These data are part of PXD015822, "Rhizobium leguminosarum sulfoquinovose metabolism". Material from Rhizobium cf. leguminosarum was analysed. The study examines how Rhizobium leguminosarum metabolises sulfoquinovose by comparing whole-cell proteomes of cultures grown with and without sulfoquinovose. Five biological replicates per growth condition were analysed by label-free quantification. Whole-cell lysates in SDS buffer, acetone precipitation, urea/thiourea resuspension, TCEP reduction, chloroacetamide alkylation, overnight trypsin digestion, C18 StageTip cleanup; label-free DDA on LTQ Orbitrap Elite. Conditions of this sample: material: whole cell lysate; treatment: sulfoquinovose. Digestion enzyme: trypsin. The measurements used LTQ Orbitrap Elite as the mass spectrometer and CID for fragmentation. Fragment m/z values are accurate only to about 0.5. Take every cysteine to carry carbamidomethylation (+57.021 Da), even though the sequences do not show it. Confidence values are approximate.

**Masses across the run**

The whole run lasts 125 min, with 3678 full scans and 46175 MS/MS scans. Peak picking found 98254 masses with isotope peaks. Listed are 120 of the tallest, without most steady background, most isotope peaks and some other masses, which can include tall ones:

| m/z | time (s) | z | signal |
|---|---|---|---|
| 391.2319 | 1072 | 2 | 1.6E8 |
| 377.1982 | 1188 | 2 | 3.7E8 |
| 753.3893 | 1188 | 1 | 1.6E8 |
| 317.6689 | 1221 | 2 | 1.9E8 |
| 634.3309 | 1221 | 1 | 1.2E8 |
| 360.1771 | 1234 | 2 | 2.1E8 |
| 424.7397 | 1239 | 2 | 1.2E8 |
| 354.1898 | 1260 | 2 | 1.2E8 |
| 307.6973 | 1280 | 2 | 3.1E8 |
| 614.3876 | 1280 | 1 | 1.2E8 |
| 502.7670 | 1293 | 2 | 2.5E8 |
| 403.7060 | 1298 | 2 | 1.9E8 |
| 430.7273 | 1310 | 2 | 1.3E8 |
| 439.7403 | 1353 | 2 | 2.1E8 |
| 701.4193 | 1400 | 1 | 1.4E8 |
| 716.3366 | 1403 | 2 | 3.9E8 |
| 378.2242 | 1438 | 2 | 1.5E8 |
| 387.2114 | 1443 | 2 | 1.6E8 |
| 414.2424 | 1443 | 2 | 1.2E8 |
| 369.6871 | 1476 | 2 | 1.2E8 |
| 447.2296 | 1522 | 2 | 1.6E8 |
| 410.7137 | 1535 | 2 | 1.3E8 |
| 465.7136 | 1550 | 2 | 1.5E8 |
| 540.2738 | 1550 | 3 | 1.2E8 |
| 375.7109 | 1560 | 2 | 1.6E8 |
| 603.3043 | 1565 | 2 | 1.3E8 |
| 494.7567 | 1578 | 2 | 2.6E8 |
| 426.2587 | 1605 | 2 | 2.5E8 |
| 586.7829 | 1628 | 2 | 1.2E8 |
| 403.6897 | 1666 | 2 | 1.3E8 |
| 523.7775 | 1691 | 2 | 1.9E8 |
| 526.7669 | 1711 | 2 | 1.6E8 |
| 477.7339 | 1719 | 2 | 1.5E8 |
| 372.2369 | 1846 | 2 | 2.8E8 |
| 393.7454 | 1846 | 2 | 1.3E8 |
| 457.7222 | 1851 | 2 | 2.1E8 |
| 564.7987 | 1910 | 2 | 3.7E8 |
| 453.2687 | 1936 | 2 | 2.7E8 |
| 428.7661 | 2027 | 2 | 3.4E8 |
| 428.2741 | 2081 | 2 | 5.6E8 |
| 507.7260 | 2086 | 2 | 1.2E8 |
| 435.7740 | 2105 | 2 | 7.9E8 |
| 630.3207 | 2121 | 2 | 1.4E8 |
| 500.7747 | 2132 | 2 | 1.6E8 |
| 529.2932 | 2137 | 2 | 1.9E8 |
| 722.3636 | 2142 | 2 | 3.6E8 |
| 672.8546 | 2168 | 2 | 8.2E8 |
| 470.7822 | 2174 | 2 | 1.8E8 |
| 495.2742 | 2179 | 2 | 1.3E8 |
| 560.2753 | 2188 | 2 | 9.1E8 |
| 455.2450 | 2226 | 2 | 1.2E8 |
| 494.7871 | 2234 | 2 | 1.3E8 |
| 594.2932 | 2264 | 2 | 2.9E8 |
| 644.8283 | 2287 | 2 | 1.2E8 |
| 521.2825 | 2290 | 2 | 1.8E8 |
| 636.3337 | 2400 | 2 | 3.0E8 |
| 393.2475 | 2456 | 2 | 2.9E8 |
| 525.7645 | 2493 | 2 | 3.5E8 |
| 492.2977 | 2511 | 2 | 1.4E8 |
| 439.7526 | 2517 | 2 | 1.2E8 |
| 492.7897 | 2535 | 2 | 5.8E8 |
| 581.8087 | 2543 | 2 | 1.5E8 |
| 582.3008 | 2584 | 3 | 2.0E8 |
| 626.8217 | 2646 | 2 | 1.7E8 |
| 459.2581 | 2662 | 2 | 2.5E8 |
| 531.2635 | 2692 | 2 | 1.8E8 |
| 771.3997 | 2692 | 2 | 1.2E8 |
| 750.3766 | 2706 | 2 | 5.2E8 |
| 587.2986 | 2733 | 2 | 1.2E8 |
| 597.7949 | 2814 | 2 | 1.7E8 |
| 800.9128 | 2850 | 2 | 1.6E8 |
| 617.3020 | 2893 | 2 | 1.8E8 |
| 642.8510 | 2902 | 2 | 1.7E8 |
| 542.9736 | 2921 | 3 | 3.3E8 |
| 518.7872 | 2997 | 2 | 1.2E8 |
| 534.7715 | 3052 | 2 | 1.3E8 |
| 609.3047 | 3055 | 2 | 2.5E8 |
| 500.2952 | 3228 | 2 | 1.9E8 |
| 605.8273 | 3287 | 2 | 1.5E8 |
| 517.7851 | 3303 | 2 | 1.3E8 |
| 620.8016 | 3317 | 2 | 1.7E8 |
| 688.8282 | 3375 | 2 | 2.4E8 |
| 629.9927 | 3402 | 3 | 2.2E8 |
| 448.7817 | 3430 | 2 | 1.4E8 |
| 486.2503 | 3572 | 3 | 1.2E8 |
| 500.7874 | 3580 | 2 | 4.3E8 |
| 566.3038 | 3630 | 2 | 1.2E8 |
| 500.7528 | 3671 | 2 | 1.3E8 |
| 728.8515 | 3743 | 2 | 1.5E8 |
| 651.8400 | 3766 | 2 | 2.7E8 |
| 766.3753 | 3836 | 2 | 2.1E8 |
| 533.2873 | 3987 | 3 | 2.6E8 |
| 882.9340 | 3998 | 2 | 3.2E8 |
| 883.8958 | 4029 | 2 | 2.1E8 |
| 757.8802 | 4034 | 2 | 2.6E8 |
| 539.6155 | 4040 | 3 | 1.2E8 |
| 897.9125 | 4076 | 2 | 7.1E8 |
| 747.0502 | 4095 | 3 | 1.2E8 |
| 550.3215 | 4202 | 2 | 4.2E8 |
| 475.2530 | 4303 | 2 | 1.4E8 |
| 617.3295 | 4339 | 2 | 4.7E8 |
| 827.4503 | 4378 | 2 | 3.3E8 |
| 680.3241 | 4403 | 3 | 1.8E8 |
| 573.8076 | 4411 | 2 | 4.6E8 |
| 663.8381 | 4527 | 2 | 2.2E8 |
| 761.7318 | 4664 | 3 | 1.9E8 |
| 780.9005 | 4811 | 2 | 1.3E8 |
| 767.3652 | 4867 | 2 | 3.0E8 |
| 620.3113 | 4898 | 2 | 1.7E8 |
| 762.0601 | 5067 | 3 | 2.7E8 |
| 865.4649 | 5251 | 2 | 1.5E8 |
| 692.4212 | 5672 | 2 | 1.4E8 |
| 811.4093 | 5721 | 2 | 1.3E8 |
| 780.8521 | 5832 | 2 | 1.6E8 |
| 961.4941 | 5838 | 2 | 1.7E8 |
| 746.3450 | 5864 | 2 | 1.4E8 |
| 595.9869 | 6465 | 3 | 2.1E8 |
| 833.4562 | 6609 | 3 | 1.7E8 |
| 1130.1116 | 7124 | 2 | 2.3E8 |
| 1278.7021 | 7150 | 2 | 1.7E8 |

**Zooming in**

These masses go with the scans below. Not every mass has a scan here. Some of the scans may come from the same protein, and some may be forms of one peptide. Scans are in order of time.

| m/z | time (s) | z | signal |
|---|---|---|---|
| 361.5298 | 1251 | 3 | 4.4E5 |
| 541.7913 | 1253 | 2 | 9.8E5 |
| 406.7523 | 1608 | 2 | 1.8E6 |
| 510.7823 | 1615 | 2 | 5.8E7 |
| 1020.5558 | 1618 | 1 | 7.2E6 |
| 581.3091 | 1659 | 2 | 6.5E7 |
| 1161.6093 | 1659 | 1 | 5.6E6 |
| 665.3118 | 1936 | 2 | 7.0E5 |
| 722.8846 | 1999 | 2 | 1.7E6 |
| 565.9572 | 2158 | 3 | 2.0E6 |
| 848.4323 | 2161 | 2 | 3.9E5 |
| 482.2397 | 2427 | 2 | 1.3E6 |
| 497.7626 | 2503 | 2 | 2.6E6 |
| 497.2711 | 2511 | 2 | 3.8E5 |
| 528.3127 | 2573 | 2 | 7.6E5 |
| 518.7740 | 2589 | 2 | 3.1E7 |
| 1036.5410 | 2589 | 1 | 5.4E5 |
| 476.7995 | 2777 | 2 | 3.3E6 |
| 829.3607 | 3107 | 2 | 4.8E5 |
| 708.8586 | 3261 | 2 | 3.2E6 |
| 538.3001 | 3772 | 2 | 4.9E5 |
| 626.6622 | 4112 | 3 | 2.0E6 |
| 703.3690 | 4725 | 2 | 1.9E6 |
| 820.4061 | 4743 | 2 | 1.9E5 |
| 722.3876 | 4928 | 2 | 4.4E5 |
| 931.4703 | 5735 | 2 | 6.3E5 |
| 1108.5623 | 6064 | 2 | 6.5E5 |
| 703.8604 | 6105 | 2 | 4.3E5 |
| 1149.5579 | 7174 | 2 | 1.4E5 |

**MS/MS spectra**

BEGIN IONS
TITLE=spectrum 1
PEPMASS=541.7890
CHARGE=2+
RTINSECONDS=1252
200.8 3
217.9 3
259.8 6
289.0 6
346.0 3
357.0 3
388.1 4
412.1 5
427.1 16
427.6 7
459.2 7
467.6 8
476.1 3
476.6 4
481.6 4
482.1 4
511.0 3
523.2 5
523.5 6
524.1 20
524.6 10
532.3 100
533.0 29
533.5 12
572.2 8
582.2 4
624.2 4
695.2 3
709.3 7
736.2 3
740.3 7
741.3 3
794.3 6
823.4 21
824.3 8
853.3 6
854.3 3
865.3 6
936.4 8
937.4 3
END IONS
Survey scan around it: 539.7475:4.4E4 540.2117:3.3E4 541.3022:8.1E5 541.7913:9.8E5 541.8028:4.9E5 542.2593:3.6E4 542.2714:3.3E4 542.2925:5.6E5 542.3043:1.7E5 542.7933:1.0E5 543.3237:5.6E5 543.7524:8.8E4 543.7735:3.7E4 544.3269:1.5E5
Call: MQNHLAVAAK - 90%
Protein: Adenylate/guanylate cyclase domain-containing protein (HLI17_00495, A0A7Y2R055, Rhizobium laguerreae)
Annotated peaks:
m/z 532.3: parent-H2O^2+
m/z 823.4: y8
m/z 936.4: b9
m/z 824.3: y8 M+1
m/z 572.2: y6
m/z 709.3: y7
m/z 459.2: y5
m/z 259.8: b2
m/z 289.0: y3
m/z 865.3: b8
m/z 794.3: b7
m/z 412.1: y8^2+
m/z 624.2: b5
m/z 388.1: y4
m/z 695.2: b6
m/z 476.1: y9^2+
m/z 217.9: y2
m/z 511.0: b4
m/z 346.0: a3
m/z 357.0: b3-NH3
m/z 937.4: b9 M+1

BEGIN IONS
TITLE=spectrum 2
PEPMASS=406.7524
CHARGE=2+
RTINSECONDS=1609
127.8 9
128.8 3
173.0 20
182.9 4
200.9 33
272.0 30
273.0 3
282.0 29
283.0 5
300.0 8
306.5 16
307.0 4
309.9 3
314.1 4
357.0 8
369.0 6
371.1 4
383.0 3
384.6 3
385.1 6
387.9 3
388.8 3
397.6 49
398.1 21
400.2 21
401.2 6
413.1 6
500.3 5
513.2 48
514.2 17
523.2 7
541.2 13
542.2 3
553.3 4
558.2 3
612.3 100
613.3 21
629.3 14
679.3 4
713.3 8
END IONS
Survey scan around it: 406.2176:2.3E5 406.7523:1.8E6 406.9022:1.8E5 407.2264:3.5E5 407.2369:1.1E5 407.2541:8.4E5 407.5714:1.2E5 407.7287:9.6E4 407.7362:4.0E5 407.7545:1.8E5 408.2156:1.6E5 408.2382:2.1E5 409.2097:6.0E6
Call: VTVLQPR - 95%
Protein: Adenylate/guanylate cyclase domain-containing protein (HLI17_00495, A0A7Y2R055, Rhizobium laguerreae)
Annotated peaks:
m/z 612.3: y5
m/z 397.6: parent-H2O^2+
m/z 513.2: y4
m/z 200.9: b2
m/z 272.0: y2
m/z 282.0: b3-H2O
m/z 613.3: y5 M+1
m/z 400.2: y3
m/z 173.0: a2
m/z 514.2: y4 M+1
m/z 306.5: y5^2+
m/z 541.2: b5
m/z 300.0: b3
m/z 713.3: y6
m/z 523.2: b5-H2O
m/z 413.1: b4
m/z 401.2: y3 M+1
m/z 182.9: b2-H2O
m/z 383.0: y3-NH3
m/z 542.2: b5 M+1

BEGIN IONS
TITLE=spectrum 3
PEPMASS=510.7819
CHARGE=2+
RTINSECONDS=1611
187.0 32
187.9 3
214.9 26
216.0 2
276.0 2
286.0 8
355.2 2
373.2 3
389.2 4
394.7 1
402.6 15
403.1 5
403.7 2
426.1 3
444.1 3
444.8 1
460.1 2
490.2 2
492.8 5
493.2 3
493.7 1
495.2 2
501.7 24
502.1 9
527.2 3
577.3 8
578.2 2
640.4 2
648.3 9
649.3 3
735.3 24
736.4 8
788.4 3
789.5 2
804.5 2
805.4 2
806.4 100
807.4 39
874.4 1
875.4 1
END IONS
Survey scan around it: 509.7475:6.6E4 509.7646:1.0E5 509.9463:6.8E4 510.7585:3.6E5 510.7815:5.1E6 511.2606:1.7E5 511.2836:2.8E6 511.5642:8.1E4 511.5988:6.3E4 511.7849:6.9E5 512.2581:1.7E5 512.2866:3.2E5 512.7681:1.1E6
Call: TLASASTLEK - 99%
Protein: 50S ribosomal protein L18 (rplR, A0ACD5F987, Rhizobium leguminosarum)
Annotated peaks:
m/z 806.4: y8
m/z 807.4: y8 M+1
m/z 187.0: a2
m/z 214.9: b2
m/z 501.7: parent-H2O^2+
m/z 735.3: y7
m/z 648.3: y6
m/z 577.3: y5
m/z 286.0: b3
m/z 736.4: y7 M+1
m/z 389.2: y3
m/z 426.1: b5-H2O
m/z 444.1: b5
m/z 788.4: y8-H2O
m/z 373.2: b4
m/z 649.3: y6 M+1
m/z 490.2: y4
m/z 355.2: b4-H2O
m/z 578.2: y5 M+1
m/z 789.5: y8-H2O M+1
m/z 874.4: b9

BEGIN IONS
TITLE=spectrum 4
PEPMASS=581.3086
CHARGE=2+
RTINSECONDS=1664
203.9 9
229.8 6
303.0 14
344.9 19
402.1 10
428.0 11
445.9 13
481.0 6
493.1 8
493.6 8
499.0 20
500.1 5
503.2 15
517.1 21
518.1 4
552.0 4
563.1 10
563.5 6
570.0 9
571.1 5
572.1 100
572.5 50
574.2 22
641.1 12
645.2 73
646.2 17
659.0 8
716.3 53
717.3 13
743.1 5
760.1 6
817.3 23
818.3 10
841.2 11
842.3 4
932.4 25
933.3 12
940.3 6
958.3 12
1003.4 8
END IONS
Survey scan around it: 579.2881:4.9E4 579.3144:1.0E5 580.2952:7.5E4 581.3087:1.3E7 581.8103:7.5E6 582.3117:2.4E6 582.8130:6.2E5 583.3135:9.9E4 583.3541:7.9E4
Call: TGADTAAATVVGK - 99%
Protein: 50S ribosomal protein L18 (rplR, A0ACD5F987, Rhizobium leguminosarum)
Annotated peaks:
m/z 572.1: parent-H2O^2+
m/z 645.2: y7
m/z 716.3: y8
m/z 932.4: y10
m/z 817.3: y9
m/z 574.2: y6
m/z 517.1: b6
m/z 499.0: b6-H2O
m/z 344.9: b4
m/z 646.2: y7 M+1
m/z 503.2: y5
m/z 303.0: y3
m/z 717.3: y8 M+1
m/z 445.9: b5
m/z 958.3: b11
m/z 641.1: b8-H2O
m/z 933.3: y10 M+1
m/z 841.2: b10-H2O
m/z 428.0: b5-H2O
m/z 818.3: y9 M+1
m/z 402.1: y4
m/z 570.0: b7-H2O
m/z 203.9: y2
m/z 659.0: b8
m/z 493.1: y11-H2O^2+
m/z 1003.4: y11
m/z 229.8: b3
m/z 940.3: b11-H2O
m/z 760.1: b9
m/z 743.1: b9-NH3
m/z 500.1: b6-H2O M+1
m/z 842.3: b10-H2O M+1
m/z 518.1: b6 M+1

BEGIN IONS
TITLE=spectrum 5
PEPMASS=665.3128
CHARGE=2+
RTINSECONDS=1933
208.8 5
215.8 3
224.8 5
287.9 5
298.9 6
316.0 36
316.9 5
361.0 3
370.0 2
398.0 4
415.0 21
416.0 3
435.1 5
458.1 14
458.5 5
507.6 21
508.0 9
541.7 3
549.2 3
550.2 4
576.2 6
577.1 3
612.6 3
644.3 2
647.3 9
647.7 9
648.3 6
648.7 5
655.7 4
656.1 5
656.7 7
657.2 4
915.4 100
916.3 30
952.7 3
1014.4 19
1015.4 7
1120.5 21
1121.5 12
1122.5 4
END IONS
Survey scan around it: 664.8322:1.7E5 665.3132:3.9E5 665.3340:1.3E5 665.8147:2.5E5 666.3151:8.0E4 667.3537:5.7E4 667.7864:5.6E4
Call: WEVPNQSQADR - 90%
Protein: Filamentous hemagglutinin N-terminal domain-containing protein (HLI17_01515, A0A7Y2R0B7, Rhizobium laguerreae)
Annotated peaks:
m/z 915.4: y8
m/z 316.0: b2
m/z 916.3: y8 M+1
m/z 507.6: y9^2+
m/z 415.0: b3
m/z 1014.4: y9
m/z 458.1: y8^2+
m/z 1015.4: y9 M+1
m/z 576.2: y5
m/z 656.1: parent-H2O^2+
m/z 416.0: b3 M+1
m/z 577.1: y5 M+1
m/z 361.0: y3

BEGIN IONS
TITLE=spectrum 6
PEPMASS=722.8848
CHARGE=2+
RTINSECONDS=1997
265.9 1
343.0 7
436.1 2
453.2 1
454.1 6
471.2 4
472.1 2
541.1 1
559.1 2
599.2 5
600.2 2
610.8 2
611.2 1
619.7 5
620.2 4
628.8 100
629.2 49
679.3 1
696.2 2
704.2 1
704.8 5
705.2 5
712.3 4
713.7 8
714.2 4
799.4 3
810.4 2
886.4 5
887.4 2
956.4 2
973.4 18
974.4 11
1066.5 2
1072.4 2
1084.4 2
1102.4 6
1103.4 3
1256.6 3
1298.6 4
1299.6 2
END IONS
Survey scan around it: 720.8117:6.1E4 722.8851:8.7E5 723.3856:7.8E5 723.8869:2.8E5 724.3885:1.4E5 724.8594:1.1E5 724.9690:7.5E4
Call: STPSVSSSLQQPVK - 99%
Protein: RNA 2',3'-cyclic phosphodiesterase (thpR, A0A444HQG8, Rhizobium leguminosarum)
Annotated peaks:
m/z 628.8: y12^2+
m/z 973.4: y9
m/z 974.4: b10
m/z 713.7: parent-H2O^2+
m/z 343.0: y3
m/z 454.1: b5-H2O
m/z 1102.4: b11
m/z 886.4: y8
m/z 619.7: y12-H2O^2+
m/z 599.2: y5
m/z 705.2: a8
m/z 1298.6: b13
m/z 471.2: y4
m/z 712.3: y6
m/z 1103.4: b11 M+1
m/z 799.4: y7
m/z 1256.6: y12
m/z 1072.4: y10
m/z 887.4: y8 M+1
m/z 1084.4: b11-H2O
m/z 1299.6: b13 M+1
m/z 600.2: y5 M+1
m/z 453.2: y4-H2O
m/z 541.1: b6-H2O

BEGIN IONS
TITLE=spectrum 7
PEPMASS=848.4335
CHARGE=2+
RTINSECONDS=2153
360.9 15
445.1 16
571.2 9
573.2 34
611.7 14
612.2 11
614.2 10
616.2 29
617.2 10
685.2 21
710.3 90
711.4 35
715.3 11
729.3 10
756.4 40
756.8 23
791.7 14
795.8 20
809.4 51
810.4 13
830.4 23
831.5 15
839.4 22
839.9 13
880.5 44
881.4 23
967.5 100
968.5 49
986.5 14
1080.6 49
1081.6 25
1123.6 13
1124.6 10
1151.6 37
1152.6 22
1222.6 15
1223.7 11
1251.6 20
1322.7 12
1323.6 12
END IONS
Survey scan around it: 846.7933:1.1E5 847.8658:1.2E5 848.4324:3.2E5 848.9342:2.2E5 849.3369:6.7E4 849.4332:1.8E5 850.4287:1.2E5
Call: IACEAALSAVHQAQAR - 99%
Protein: Adenylate/guanylate cyclase domain-containing protein (HLI17_00495, A0A7Y2R055, Rhizobium laguerreae)
Annotated peaks:
m/z 967.5: y9
m/z 710.3: y6
m/z 809.4: y7
m/z 968.5: y9 M+1
m/z 1080.6: y10
m/z 880.5: y8
m/z 756.4: y14^2+
m/z 1151.6: y11
m/z 711.4: y6 M+1
m/z 573.2: y5
m/z 616.2: b6
m/z 1081.6: y10 M+1
m/z 881.4: y8 M+1
m/z 1152.6: y11 M+1
m/z 839.4: parent-H2O^2+
m/z 1251.6: b12
m/z 445.1: y4
m/z 1222.6: y12
m/z 986.5: b10
m/z 611.7: y12^2+
m/z 810.4: y7 M+1
m/z 1123.6: b11
m/z 1323.6: b13 M+1
m/z 1322.7: b13
m/z 1223.7: y12 M+1
m/z 1124.6: b11 M+1
m/z 729.3: b7
m/z 617.2: b6 M+1

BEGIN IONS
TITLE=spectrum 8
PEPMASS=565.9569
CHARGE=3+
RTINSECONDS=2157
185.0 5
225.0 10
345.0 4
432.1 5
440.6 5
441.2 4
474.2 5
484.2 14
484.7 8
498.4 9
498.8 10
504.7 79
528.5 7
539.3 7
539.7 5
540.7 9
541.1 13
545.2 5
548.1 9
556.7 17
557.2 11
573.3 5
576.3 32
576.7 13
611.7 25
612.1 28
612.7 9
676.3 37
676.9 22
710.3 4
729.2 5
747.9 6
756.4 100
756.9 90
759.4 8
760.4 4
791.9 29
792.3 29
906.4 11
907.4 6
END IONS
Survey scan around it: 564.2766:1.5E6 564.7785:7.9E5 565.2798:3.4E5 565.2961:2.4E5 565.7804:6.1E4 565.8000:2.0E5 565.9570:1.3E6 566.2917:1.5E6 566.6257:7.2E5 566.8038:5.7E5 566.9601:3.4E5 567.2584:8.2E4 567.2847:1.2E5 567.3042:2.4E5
Same neutral mass as scan 7, at another charge and at about the same time. Recurring here: that scan's b7, y5, y6, y12^2+ and y14^2+.
Call: IACEAALSAVHQAQAR - 99%
Protein: Adenylate/guanylate cyclase domain-containing protein (HLI17_00495, A0A7Y2R055, Rhizobium laguerreae)
Annotated peaks:
m/z 756.4: y14^2+
m/z 504.7: y14^3+
m/z 676.3: y13^2+
m/z 576.3: y11^2+
m/z 791.9: y15^2+
m/z 612.1: y12^2+
m/z 484.2: y9^2+
m/z 541.1: y10^2+
m/z 528.5: y15^3+
m/z 545.2: b5
m/z 440.6: y8^2+
m/z 729.2: b7
m/z 573.3: y5
m/z 185.0: b2
m/z 474.2: b4
m/z 345.0: b3
m/z 710.3: y6

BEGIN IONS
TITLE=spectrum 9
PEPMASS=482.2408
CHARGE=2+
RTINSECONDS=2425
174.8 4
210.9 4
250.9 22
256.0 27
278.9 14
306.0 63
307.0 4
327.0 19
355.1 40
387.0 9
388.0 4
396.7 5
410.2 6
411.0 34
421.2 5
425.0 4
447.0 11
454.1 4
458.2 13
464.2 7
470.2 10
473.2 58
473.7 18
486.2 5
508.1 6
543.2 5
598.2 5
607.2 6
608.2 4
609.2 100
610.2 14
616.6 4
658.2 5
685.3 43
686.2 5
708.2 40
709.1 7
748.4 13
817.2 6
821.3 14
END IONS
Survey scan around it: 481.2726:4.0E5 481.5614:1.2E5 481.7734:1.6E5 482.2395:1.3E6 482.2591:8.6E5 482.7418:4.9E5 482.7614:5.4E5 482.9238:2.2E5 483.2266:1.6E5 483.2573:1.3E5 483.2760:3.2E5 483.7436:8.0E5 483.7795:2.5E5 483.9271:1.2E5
Call: AALVMGDMR - 99%
Protein: Adenylate/guanylate cyclase domain-containing protein (HLI17_00495, A0A7Y2R055, Rhizobium laguerreae)
Annotated peaks:
m/z 609.2: y5
m/z 306.0: y2
m/z 473.2: parent-H2O^2+
m/z 708.2: y6
m/z 355.1: b4
m/z 411.0: y7^2+
m/z 256.0: b3
m/z 610.2: y5 M+1
m/z 821.3: y7
m/z 458.2: a5
m/z 447.0: y8^2+
m/z 709.1: y6 M+1
m/z 658.2: b7
m/z 543.2: b6
m/z 421.2: y3
m/z 486.2: b5

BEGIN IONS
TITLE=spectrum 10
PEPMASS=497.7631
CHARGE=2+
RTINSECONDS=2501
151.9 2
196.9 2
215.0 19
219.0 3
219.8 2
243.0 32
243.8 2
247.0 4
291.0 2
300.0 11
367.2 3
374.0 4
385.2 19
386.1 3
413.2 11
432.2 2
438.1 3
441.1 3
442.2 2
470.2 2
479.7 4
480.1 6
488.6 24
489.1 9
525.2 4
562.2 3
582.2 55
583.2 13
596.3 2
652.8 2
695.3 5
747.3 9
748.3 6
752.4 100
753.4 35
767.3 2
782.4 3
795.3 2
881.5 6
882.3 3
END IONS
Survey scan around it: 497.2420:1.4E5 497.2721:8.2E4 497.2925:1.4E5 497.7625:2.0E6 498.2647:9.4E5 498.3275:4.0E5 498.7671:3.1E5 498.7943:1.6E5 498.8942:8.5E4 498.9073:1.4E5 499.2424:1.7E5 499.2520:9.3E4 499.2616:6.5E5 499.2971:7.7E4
Call: LEGIGSFGSK - 99%
Protein: RNA 2',3'-cyclic phosphodiesterase (thpR, A0A444HQG8, Rhizobium leguminosarum)
Annotated peaks:
m/z 752.4: y8
m/z 582.2: y6
m/z 753.4: y8 M+1
m/z 243.0: b2
m/z 488.6: parent-H2O^2+
m/z 215.0: a2
m/z 385.2: a4
m/z 583.2: y6 M+1
m/z 300.0: b3
m/z 413.2: b4
m/z 881.5: y9
m/z 695.3: y7
m/z 525.2: y5
m/z 438.1: y4
m/z 882.3: y9 M+1
m/z 441.1: y9^2+
m/z 470.2: b5
m/z 291.0: y3

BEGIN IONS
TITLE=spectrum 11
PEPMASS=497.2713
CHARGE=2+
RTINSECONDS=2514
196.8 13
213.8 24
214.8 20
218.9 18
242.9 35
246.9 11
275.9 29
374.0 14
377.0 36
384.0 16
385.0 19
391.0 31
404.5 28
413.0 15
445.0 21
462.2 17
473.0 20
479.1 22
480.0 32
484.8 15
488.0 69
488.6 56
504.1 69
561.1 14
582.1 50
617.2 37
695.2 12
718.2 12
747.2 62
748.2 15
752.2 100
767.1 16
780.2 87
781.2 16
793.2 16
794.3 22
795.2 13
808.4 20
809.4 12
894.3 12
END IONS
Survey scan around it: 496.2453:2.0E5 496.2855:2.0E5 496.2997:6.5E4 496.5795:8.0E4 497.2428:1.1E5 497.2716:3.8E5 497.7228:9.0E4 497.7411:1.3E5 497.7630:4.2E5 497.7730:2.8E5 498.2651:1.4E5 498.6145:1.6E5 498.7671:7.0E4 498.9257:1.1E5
Call: VNYILDTR - 99%
Protein: TolB-like protein (HLI17_30505, A0A7Y2W8K0, Rhizobium laguerreae)
Annotated peaks:
m/z 780.2: y6
m/z 504.1: y4
m/z 488.0: parent-H2O^2+
m/z 617.2: y5
m/z 377.0: b3
m/z 391.0: y3
m/z 275.9: y2
m/z 213.8: b2
m/z 473.0: b4-NH3
m/z 781.2: y6 M+1
m/z 374.0: y3-NH3
m/z 718.2: b6
m/z 894.3: y7

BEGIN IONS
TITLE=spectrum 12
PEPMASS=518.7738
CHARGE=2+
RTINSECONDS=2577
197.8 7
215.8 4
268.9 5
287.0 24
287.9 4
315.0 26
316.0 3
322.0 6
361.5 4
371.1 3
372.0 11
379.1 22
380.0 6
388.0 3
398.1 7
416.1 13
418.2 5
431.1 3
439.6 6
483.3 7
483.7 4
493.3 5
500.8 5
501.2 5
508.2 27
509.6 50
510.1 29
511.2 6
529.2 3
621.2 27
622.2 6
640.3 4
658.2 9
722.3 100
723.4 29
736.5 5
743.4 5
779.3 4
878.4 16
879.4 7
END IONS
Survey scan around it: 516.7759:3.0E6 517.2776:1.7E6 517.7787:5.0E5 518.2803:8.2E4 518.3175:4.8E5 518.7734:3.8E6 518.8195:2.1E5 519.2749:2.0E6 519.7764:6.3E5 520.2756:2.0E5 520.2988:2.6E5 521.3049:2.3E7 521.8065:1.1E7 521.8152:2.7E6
Call: ASGVTIEGFR - 99%
Protein: Adenylate/guanylate cyclase domain-containing protein (HLI17_00495, A0A7Y2R055, Rhizobium laguerreae)
Annotated peaks:
m/z 722.3: y6
m/z 509.6: parent-H2O^2+
m/z 723.4: y6 M+1
m/z 508.2: y4
m/z 621.2: y5
m/z 315.0: b4
m/z 287.0: a4
m/z 379.1: y3
m/z 878.4: y8
m/z 416.1: b5
m/z 658.2: b7
m/z 879.4: y8 M+1
m/z 398.1: b5-H2O
m/z 483.3: y9^2+
m/z 439.6: y8^2+
m/z 380.0: y3 M+1
m/z 622.2: y5 M+1
m/z 322.0: y2
m/z 501.2: a6
m/z 640.3: b7-H2O
m/z 215.8: b3
m/z 529.2: b6

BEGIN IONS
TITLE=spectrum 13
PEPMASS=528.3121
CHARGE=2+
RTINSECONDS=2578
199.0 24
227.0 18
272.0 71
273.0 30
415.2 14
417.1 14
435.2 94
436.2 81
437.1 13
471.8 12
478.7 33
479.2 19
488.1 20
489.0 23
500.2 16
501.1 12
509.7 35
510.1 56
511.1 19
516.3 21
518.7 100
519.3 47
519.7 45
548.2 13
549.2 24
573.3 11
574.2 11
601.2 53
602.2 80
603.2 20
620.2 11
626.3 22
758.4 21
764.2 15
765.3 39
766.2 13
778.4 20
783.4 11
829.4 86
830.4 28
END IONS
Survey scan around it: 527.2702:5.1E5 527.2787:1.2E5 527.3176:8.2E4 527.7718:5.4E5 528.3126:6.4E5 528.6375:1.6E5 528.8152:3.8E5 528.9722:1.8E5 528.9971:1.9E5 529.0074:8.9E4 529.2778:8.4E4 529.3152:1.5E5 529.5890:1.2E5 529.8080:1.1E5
Call: LLANQVLER - 80%
Protein: Filamentous hemagglutinin N-terminal domain-containing protein (HLI17_01515, A0A7Y2R0B7, Rhizobium laguerreae), if the peptide is right
Annotated peaks:
m/z 829.4: y7
m/z 519.3: parent-H2O^2+
m/z 830.4: y7 M+1
m/z 199.0: a2
m/z 626.3: y5-H2O
m/z 516.3: y4
m/z 758.4: y6
m/z 227.0: b2
m/z 417.1: y3
m/z 415.2: y7^2+
m/z 471.8: y8^2+

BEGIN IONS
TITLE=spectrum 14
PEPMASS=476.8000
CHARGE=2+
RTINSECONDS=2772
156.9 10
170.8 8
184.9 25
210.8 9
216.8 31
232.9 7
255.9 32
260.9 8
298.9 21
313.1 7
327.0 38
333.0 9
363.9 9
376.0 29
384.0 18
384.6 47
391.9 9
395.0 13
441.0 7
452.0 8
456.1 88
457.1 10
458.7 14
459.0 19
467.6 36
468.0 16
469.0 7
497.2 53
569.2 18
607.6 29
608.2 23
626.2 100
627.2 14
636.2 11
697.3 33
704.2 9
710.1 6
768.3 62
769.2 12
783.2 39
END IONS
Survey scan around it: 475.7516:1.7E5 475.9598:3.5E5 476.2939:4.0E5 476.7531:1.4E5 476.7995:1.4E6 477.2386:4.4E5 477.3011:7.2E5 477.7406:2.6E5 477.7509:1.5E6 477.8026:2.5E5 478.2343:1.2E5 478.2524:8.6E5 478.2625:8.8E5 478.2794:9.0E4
Call: IAAAGLPIAR - 50%; LAAAGLPIAR - 50%
These differ only by I and L, which have the same mass.
Protein: Adenylate/guanylate cyclase domain-containing protein (HLI17_00495, A0A7Y2R055, Rhizobium laguerreae)
Annotated peaks (top candidate):
m/z 626.2: y6
m/z 456.1: y4
m/z 768.3: y8
m/z 497.2: b6
m/z 384.6: y8^2+
m/z 327.0: b4
m/z 467.6: parent-H2O^2+
m/z 697.3: y7
m/z 255.9: b3
m/z 184.9: b2
m/z 298.9: a4
m/z 384.0: b5
m/z 569.2: y5
m/z 627.2: y6 M+1
m/z 769.2: y8 M+1
m/z 156.9: y1-H2O or a2
m/z 457.1: y4 M+1

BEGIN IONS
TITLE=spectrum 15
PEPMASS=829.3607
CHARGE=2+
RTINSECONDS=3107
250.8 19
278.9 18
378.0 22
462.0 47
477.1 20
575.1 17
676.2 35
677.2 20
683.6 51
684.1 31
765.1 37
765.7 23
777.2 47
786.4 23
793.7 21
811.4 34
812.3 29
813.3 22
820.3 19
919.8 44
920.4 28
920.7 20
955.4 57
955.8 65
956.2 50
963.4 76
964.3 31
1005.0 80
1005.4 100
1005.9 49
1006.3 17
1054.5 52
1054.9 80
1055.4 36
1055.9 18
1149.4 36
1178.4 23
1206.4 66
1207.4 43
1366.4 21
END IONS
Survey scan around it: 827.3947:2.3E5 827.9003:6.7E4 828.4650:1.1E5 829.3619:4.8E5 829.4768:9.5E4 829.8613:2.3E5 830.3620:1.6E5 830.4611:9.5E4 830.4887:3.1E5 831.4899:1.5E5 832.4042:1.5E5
Call: AGYCGGEWTTLGEEK - 99%
Protein: Adenylate/guanylate cyclase domain-containing protein (HLI17_00495, A0A7Y2R055, Rhizobium laguerreae)
Annotated peaks:
m/z 963.4: y8
m/z 1206.4: y11
m/z 683.6: y12^2+
m/z 462.0: y4
m/z 777.2: y7
m/z 1207.4: y11 M+1
m/z 765.1: y13^2+
m/z 1149.4: y10
m/z 676.2: y6
m/z 964.3: y8 M+1
m/z 1178.4: b11-H2O
m/z 793.7: y14^2+
m/z 1366.4: y12
m/z 677.2: y6 M+1
m/z 820.3: parent-H2O^2+
m/z 575.1: y5

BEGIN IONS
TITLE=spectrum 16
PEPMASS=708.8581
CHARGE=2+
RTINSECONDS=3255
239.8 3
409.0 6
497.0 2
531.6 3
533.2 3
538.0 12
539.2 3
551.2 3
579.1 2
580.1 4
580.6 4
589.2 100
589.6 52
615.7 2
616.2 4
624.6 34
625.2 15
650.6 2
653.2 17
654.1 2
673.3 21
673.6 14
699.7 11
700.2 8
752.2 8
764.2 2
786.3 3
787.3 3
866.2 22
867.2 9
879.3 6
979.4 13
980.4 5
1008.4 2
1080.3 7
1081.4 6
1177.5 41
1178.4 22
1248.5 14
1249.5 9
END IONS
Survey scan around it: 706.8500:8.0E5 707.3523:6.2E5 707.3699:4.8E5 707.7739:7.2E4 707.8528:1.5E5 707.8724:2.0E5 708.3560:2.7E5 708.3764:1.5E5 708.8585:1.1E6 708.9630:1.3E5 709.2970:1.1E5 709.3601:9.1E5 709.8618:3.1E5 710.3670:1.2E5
Call: APAPTINVDESFR - 99%
Protein: Adenylate/guanylate cyclase domain-containing protein (HLI17_00495, A0A7Y2R055, Rhizobium laguerreae)
Annotated peaks:
m/z 589.2: y10^2+
m/z 1177.5: y10
m/z 624.6: y11^2+
m/z 866.2: y7
m/z 1178.4: y10 M+1
m/z 673.3: y12^2+
m/z 653.2: y5
m/z 1248.5: y11
m/z 979.4: y8
m/z 538.0: y4
m/z 699.7: parent-H2O^2+
m/z 1249.5: y11 M+1
m/z 867.2: y7 M+1
m/z 752.2: y6
m/z 1080.3: y9
m/z 879.3: b9
m/z 409.0: y3
m/z 1081.4: y9 M+1
m/z 580.1: y10-H2O^2+
m/z 551.2: b6
m/z 533.2: b6-H2O
m/z 239.8: b3
m/z 539.2: y4 M+1
m/z 531.6: y9-H2O^2+
m/z 654.1: y5 M+1
m/z 1008.4: b10
m/z 615.7: y11-H2O^2+
m/z 764.2: b8

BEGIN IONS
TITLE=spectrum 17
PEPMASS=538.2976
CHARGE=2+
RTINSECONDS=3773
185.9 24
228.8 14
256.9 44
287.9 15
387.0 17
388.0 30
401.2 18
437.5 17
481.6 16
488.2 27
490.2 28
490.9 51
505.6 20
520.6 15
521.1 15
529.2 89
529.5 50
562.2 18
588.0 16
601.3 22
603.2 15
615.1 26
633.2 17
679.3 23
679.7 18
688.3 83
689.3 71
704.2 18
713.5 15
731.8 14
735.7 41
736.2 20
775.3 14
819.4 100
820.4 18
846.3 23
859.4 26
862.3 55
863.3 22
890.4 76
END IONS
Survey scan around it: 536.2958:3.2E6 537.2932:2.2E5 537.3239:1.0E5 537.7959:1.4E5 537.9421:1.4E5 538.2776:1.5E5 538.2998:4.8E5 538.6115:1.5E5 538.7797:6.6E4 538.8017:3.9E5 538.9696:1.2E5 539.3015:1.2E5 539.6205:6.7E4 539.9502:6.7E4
Call: NAAMSLSLLR - 99%
Protein: RNA 2',3'-cyclic phosphodiesterase (thpR, A0A444HQG8, Rhizobium leguminosarum)
Annotated peaks:
m/z 819.4: y7
m/z 529.2: parent-H2O^2+
m/z 688.3: y6
m/z 890.4: y8
m/z 256.9: b3
m/z 388.0: b4
m/z 488.2: y4
m/z 185.9: b2
m/z 601.3: y5
m/z 401.2: y3
m/z 820.4: y7 M+1
m/z 588.0: b6
m/z 287.9: y2

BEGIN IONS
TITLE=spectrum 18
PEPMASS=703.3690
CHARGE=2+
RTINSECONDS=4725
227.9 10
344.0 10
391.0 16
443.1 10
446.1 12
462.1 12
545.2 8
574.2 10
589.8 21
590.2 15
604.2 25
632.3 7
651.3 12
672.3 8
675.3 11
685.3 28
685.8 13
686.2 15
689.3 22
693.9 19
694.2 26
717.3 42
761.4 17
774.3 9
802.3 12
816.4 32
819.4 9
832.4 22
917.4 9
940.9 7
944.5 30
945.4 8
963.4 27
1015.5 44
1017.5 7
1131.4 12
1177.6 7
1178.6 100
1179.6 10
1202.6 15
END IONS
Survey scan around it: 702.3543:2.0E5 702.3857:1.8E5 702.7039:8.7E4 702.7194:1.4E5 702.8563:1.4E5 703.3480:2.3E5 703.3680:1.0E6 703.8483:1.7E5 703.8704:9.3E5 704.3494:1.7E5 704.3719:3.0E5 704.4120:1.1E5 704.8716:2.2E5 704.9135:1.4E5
Call: NIYAQVIDDVAGK - 99%
Protein: 50S ribosomal protein L18 (rplR, A0ACD5F987, Rhizobium leguminosarum)
Annotated peaks:
m/z 1178.6: y11
m/z 1015.5: y10
m/z 717.3: y7
m/z 816.4: y8
m/z 944.5: y9
m/z 694.2: parent-H2O^2+
m/z 604.2: y6
m/z 689.3: b6
m/z 589.8: y11^2+
m/z 391.0: b3
m/z 590.2: b5
m/z 1202.6: b11
m/z 802.3: b7
m/z 462.1: b4
m/z 1131.4: b10
m/z 1179.6: y11 M+1
m/z 917.4: b8
m/z 774.3: a7
m/z 945.4: y9 M+1
m/z 672.3: b6-NH3

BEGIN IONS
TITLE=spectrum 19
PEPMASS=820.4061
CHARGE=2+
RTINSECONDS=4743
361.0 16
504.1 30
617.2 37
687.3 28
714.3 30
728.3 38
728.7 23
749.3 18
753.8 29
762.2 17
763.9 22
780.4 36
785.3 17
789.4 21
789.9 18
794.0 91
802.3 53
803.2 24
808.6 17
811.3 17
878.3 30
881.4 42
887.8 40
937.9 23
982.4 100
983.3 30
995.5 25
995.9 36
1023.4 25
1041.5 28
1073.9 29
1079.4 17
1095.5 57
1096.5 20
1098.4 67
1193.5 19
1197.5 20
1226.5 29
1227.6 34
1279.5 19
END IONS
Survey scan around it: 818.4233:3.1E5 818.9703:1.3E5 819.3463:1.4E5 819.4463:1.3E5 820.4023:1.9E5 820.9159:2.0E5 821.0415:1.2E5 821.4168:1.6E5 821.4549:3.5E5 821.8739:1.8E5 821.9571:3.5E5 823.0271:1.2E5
Call: LANN(+0.98)MLTTYLGGDAGK - 55%; LAN(+0.98)NMLTTYLGGDAGK - 40%
The site of the modification is ambiguous.
Protein: Adenylate/guanylate cyclase domain-containing protein (HLI17_00495, A0A7Y2R055, Rhizobium laguerreae)
Annotated peaks (top candidate):
m/z 982.4: y10
m/z 1095.5: y11
m/z 881.4: y9
m/z 728.3: y14^2+
m/z 617.2: y7
m/z 780.4: y8
m/z 983.3: y10 M+1
m/z 504.1: y6
m/z 1226.5: y12
m/z 1023.4: b9
m/z 763.9: y15^2+
m/z 1096.5: y11 M+1
m/z 1193.5: b11
m/z 811.3: parent-H2O^2+
m/z 762.2: y8-H2O

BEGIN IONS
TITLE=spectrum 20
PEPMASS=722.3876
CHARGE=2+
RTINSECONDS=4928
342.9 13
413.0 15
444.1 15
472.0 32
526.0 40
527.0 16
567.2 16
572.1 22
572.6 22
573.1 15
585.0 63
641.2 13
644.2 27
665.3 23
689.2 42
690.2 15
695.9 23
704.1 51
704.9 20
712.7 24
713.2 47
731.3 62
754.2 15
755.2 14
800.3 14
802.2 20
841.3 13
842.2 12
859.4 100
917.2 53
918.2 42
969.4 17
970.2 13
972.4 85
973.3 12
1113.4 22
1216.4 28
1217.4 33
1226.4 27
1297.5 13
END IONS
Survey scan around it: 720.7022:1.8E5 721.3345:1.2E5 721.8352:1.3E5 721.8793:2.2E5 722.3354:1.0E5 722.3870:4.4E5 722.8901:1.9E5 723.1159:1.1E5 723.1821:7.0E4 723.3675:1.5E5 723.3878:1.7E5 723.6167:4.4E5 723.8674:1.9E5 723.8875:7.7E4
Call: GDADLLQSAEILAK - 99%
Protein: TolB-like protein (HLI17_30505, A0A7Y2W8K0, Rhizobium laguerreae)
Annotated peaks:
m/z 859.4: y8
m/z 972.4: y9
m/z 585.0: b6
m/z 731.3: y7
m/z 472.0: b5
m/z 644.2: y6
m/z 1226.4: b12
m/z 1113.4: b11
m/z 567.2: b6-H2O
m/z 444.1: y4 or a5
m/z 800.3: b8
m/z 1297.5: b13
m/z 841.3: y8-H2O
m/z 973.3: y9 M+1

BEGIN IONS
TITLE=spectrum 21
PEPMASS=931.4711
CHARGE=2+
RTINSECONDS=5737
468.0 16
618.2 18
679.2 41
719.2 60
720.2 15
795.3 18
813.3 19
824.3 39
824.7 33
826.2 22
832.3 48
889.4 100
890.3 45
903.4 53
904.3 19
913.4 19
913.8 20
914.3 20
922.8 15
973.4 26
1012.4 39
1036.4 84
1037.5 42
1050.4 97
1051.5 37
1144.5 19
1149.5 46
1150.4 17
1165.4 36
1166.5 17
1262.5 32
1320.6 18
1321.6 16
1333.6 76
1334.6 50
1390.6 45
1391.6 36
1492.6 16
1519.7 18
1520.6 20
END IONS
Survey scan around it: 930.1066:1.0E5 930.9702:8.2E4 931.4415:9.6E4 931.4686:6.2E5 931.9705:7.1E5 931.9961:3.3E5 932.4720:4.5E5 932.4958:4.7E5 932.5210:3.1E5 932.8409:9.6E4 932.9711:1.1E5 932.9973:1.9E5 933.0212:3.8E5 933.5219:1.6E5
Call: LTQEGPAEFPIFEDLR - 99%
Protein: Adenylate/guanylate cyclase domain-containing protein (HLI17_00495, A0A7Y2R055, Rhizobium laguerreae)
Annotated peaks:
m/z 889.4: y7
m/z 1036.4: y8
m/z 1333.6: y11
m/z 1334.6: y11 M+1
m/z 890.3: y7 M+1
m/z 1390.6: y12
m/z 1037.5: y8 M+1
m/z 679.2: y5
m/z 824.3: y14^2+
m/z 1391.6: y12 M+1
m/z 1165.4: y9
m/z 973.4: b9
m/z 826.2: b8
m/z 1520.6: y13 M+1
m/z 1519.7: y13

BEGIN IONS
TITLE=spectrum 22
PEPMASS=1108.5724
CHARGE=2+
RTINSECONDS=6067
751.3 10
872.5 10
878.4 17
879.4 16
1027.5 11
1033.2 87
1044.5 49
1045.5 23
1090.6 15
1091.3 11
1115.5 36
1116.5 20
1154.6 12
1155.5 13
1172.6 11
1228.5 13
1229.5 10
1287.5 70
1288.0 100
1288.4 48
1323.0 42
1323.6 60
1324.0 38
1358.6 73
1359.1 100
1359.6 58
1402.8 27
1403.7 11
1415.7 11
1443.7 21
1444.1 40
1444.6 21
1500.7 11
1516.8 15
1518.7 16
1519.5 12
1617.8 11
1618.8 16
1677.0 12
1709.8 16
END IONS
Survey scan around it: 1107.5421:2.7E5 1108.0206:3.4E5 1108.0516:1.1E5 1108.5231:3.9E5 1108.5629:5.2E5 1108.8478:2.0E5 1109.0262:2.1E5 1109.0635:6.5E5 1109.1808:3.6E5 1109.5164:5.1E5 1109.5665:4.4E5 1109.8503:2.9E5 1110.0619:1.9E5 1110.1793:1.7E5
Call: VAEWLTNSSLAGDELENIVR - 90%
Protein: Adenylate/guanylate cyclase domain-containing protein (HLI17_00495, A0A7Y2R055, Rhizobium laguerreae)
Annotated peaks:
m/z 1044.5: y9
m/z 1115.5: y10
m/z 1402.8: y13
m/z 1045.5: y9 M+1
m/z 1116.5: y10 M+1
m/z 1516.8: y14
m/z 1228.5: y11
m/z 1155.5: b11-NH3
m/z 1154.6: b11-H2O
m/z 1617.8: y15
m/z 1403.7: y13 M+1
m/z 1172.6: b11
m/z 1027.5: y9-NH3
m/z 872.5: y7

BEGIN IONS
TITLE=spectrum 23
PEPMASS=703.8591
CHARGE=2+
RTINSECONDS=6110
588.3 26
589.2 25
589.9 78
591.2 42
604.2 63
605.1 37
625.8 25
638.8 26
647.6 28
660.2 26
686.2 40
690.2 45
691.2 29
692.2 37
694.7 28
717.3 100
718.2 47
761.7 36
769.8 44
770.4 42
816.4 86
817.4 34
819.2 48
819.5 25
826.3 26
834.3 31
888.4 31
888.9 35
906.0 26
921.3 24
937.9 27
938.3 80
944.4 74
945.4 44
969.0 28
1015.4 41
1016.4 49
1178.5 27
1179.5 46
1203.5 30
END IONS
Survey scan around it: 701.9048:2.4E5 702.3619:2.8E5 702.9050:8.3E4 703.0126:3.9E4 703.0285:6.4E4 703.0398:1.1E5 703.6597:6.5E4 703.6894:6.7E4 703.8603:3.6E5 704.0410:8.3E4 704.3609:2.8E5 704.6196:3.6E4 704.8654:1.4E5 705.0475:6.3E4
Compared with scan 18, the neutral mass is about 0.98 Da heavier. The peaks in common include that scan's y6, y7, y8, y9, y10, y11 and y11^2+.
Call: N(+0.98)IYAQVIDDVAGK - 65%; NIYAQ(+0.98)VIDDVAGK - 25%
The site of the modification is ambiguous.
Protein: 50S ribosomal protein L18 (rplR, A0ACD5F987, Rhizobium leguminosarum)
Annotated peaks (top candidate):
m/z 717.3: y7
m/z 816.4: y8
m/z 589.9: y11^2+
m/z 944.4: y9
m/z 604.2: y6
m/z 718.2: y7 M+1
m/z 690.2: b6
m/z 945.4: y9 M+1
m/z 1015.4: y10
m/z 817.4: y8 M+1
m/z 1203.5: b11
m/z 694.7: parent-H2O^2+
m/z 1178.5: y11

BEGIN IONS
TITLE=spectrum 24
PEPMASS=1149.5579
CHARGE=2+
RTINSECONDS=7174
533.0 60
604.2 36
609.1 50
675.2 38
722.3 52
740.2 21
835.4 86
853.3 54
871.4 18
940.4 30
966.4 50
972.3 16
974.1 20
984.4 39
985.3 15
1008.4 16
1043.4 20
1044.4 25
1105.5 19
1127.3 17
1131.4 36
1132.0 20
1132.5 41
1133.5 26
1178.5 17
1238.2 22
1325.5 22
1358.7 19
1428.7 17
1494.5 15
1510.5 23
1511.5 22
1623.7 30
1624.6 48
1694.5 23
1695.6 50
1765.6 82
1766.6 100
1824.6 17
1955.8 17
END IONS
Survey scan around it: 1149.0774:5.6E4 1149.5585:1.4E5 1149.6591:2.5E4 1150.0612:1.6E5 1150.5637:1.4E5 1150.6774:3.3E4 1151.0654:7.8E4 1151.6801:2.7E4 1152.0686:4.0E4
Call: (-17.03)-QAYIDTLNQFFDAIAAPFNR - 45%
Protein: Adenylate/guanylate cyclase domain-containing protein (HLI17_00495, A0A7Y2R055, Rhizobium laguerreae), if the peptide is right
Annotated peaks:
m/z 1766.6: b16 M+1
m/z 1765.6: b16
m/z 533.0: y4
m/z 675.2: y6 or b6
m/z 604.2: y5
m/z 1623.7: y14
m/z 1694.5: b15
m/z 1510.5: y13 or b13
m/z 974.1: y9

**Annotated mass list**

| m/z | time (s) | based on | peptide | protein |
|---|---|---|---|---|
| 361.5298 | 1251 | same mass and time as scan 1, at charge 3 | MQNHLAVAAK | Adenylate/guanylate cyclase domain-containing protein (A0A7Y2R055) |
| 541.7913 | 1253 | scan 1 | MQNHLAVAAK | Adenylate/guanylate cyclase domain-containing protein (A0A7Y2R055) |
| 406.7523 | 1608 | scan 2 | VTVLQPR | Adenylate/guanylate cyclase domain-containing protein (A0A7Y2R055) |
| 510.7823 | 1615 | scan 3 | TLASASTLEK | rplR |
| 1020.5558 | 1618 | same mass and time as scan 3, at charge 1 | TLASASTLEK | rplR |
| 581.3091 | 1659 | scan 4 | TGADTAAATVVGK | rplR |
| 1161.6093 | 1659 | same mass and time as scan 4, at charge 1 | TGADTAAATVVGK | rplR |
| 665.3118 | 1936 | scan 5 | WEVPNQSQADR | Filamentous hemagglutinin N-terminal domain-containing protein (A0A7Y2R0B7) |
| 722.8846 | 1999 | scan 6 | STPSVSSSLQQPVK | thpR |
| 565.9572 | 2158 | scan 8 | IACEAALSAVHQAQAR | Adenylate/guanylate cyclase domain-containing protein (A0A7Y2R055) |
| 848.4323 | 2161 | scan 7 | IACEAALSAVHQAQAR | Adenylate/guanylate cyclase domain-containing protein (A0A7Y2R055) |
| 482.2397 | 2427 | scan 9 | AALVMGDMR | Adenylate/guanylate cyclase domain-containing protein (A0A7Y2R055) |
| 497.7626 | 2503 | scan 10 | LEGIGSFGSK | thpR |
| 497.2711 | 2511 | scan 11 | VNYILDTR | TolB-like protein (A0A7Y2W8K0) |
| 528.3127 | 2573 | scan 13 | LLANQVLER (uncertain) | Filamentous hemagglutinin N-terminal domain-containing protein (A0A7Y2R0B7), if the peptide is right |
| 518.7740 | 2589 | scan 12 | ASGVTIEGFR | Adenylate/guanylate cyclase domain-containing protein (A0A7Y2R055) |
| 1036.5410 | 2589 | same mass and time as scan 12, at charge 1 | ASGVTIEGFR | Adenylate/guanylate cyclase domain-containing protein (A0A7Y2R055) |
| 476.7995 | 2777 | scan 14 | IAAAGLPIAR (I or L uncertain) | Adenylate/guanylate cyclase domain-containing protein (A0A7Y2R055) |
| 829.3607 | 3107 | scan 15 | AGYCGGEWTTLGEEK | Adenylate/guanylate cyclase domain-containing protein (A0A7Y2R055) |
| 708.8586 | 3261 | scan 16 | APAPTINVDESFR | Adenylate/guanylate cyclase domain-containing protein (A0A7Y2R055) |
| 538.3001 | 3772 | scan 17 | NAAMSLSLLR | thpR |
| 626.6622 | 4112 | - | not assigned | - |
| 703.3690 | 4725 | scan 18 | NIYAQVIDDVAGK | rplR |
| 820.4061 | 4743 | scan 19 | LANN(+0.98)MLTTYLGGDAGK (site uncertain) | Adenylate/guanylate cyclase domain-containing protein (A0A7Y2R055) |
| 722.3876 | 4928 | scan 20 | GDADLLQSAEILAK | TolB-like protein (A0A7Y2W8K0) |
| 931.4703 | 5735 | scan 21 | LTQEGPAEFPIFEDLR | Adenylate/guanylate cyclase domain-containing protein (A0A7Y2R055) |
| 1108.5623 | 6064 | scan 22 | VAEWLTNSSLAGDELENIVR | Adenylate/guanylate cyclase domain-containing protein (A0A7Y2R055) |
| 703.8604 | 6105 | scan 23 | N(+0.98)IYAQVIDDVAGK (site uncertain) | rplR |
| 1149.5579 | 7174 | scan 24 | (-17.03)-QAYIDTLNQFFDAIAAPFNR (only a guess) | Adenylate/guanylate cyclase domain-containing protein (A0A7Y2R055), if the peptide is right |

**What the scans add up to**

- Scans 1, 2, 7, 8, 9, 12, 14, 15, 16, 19, 21 and 22: 11 peptides of Adenylate/guanylate cyclase domain-containing protein (HLI17_00495, A0A7Y2R055, Rhizobium laguerreae). These scans cover residues 16-35, 41-50, 72-81, 111-126, 171-180, 187-202, 219-227, 286-301, 372-386 and 394-413 of its 447 residues. Scan 24 may belong here too.
- Scans 3, 4, 18 and 23: 3 peptides of 50S ribosomal protein L18 (rplR, A0ACD5F987, Rhizobium leguminosarum). These scans cover residues 37-59 and 67-79 of its 120 residues.
- Scans 6, 10 and 17: 3 peptides of RNA 2',3'-cyclic phosphodiesterase (thpR, A0A444HQG8, Rhizobium leguminosarum). These scans cover residues 13-22, 70-79 and 181-194 of its 197 residues.
- Scans 11 and 20: 2 peptides of TolB-like protein (HLI17_30505, A0A7Y2W8K0, Rhizobium laguerreae). These scans cover residues 327-334 and 459-472 of its 643 residues.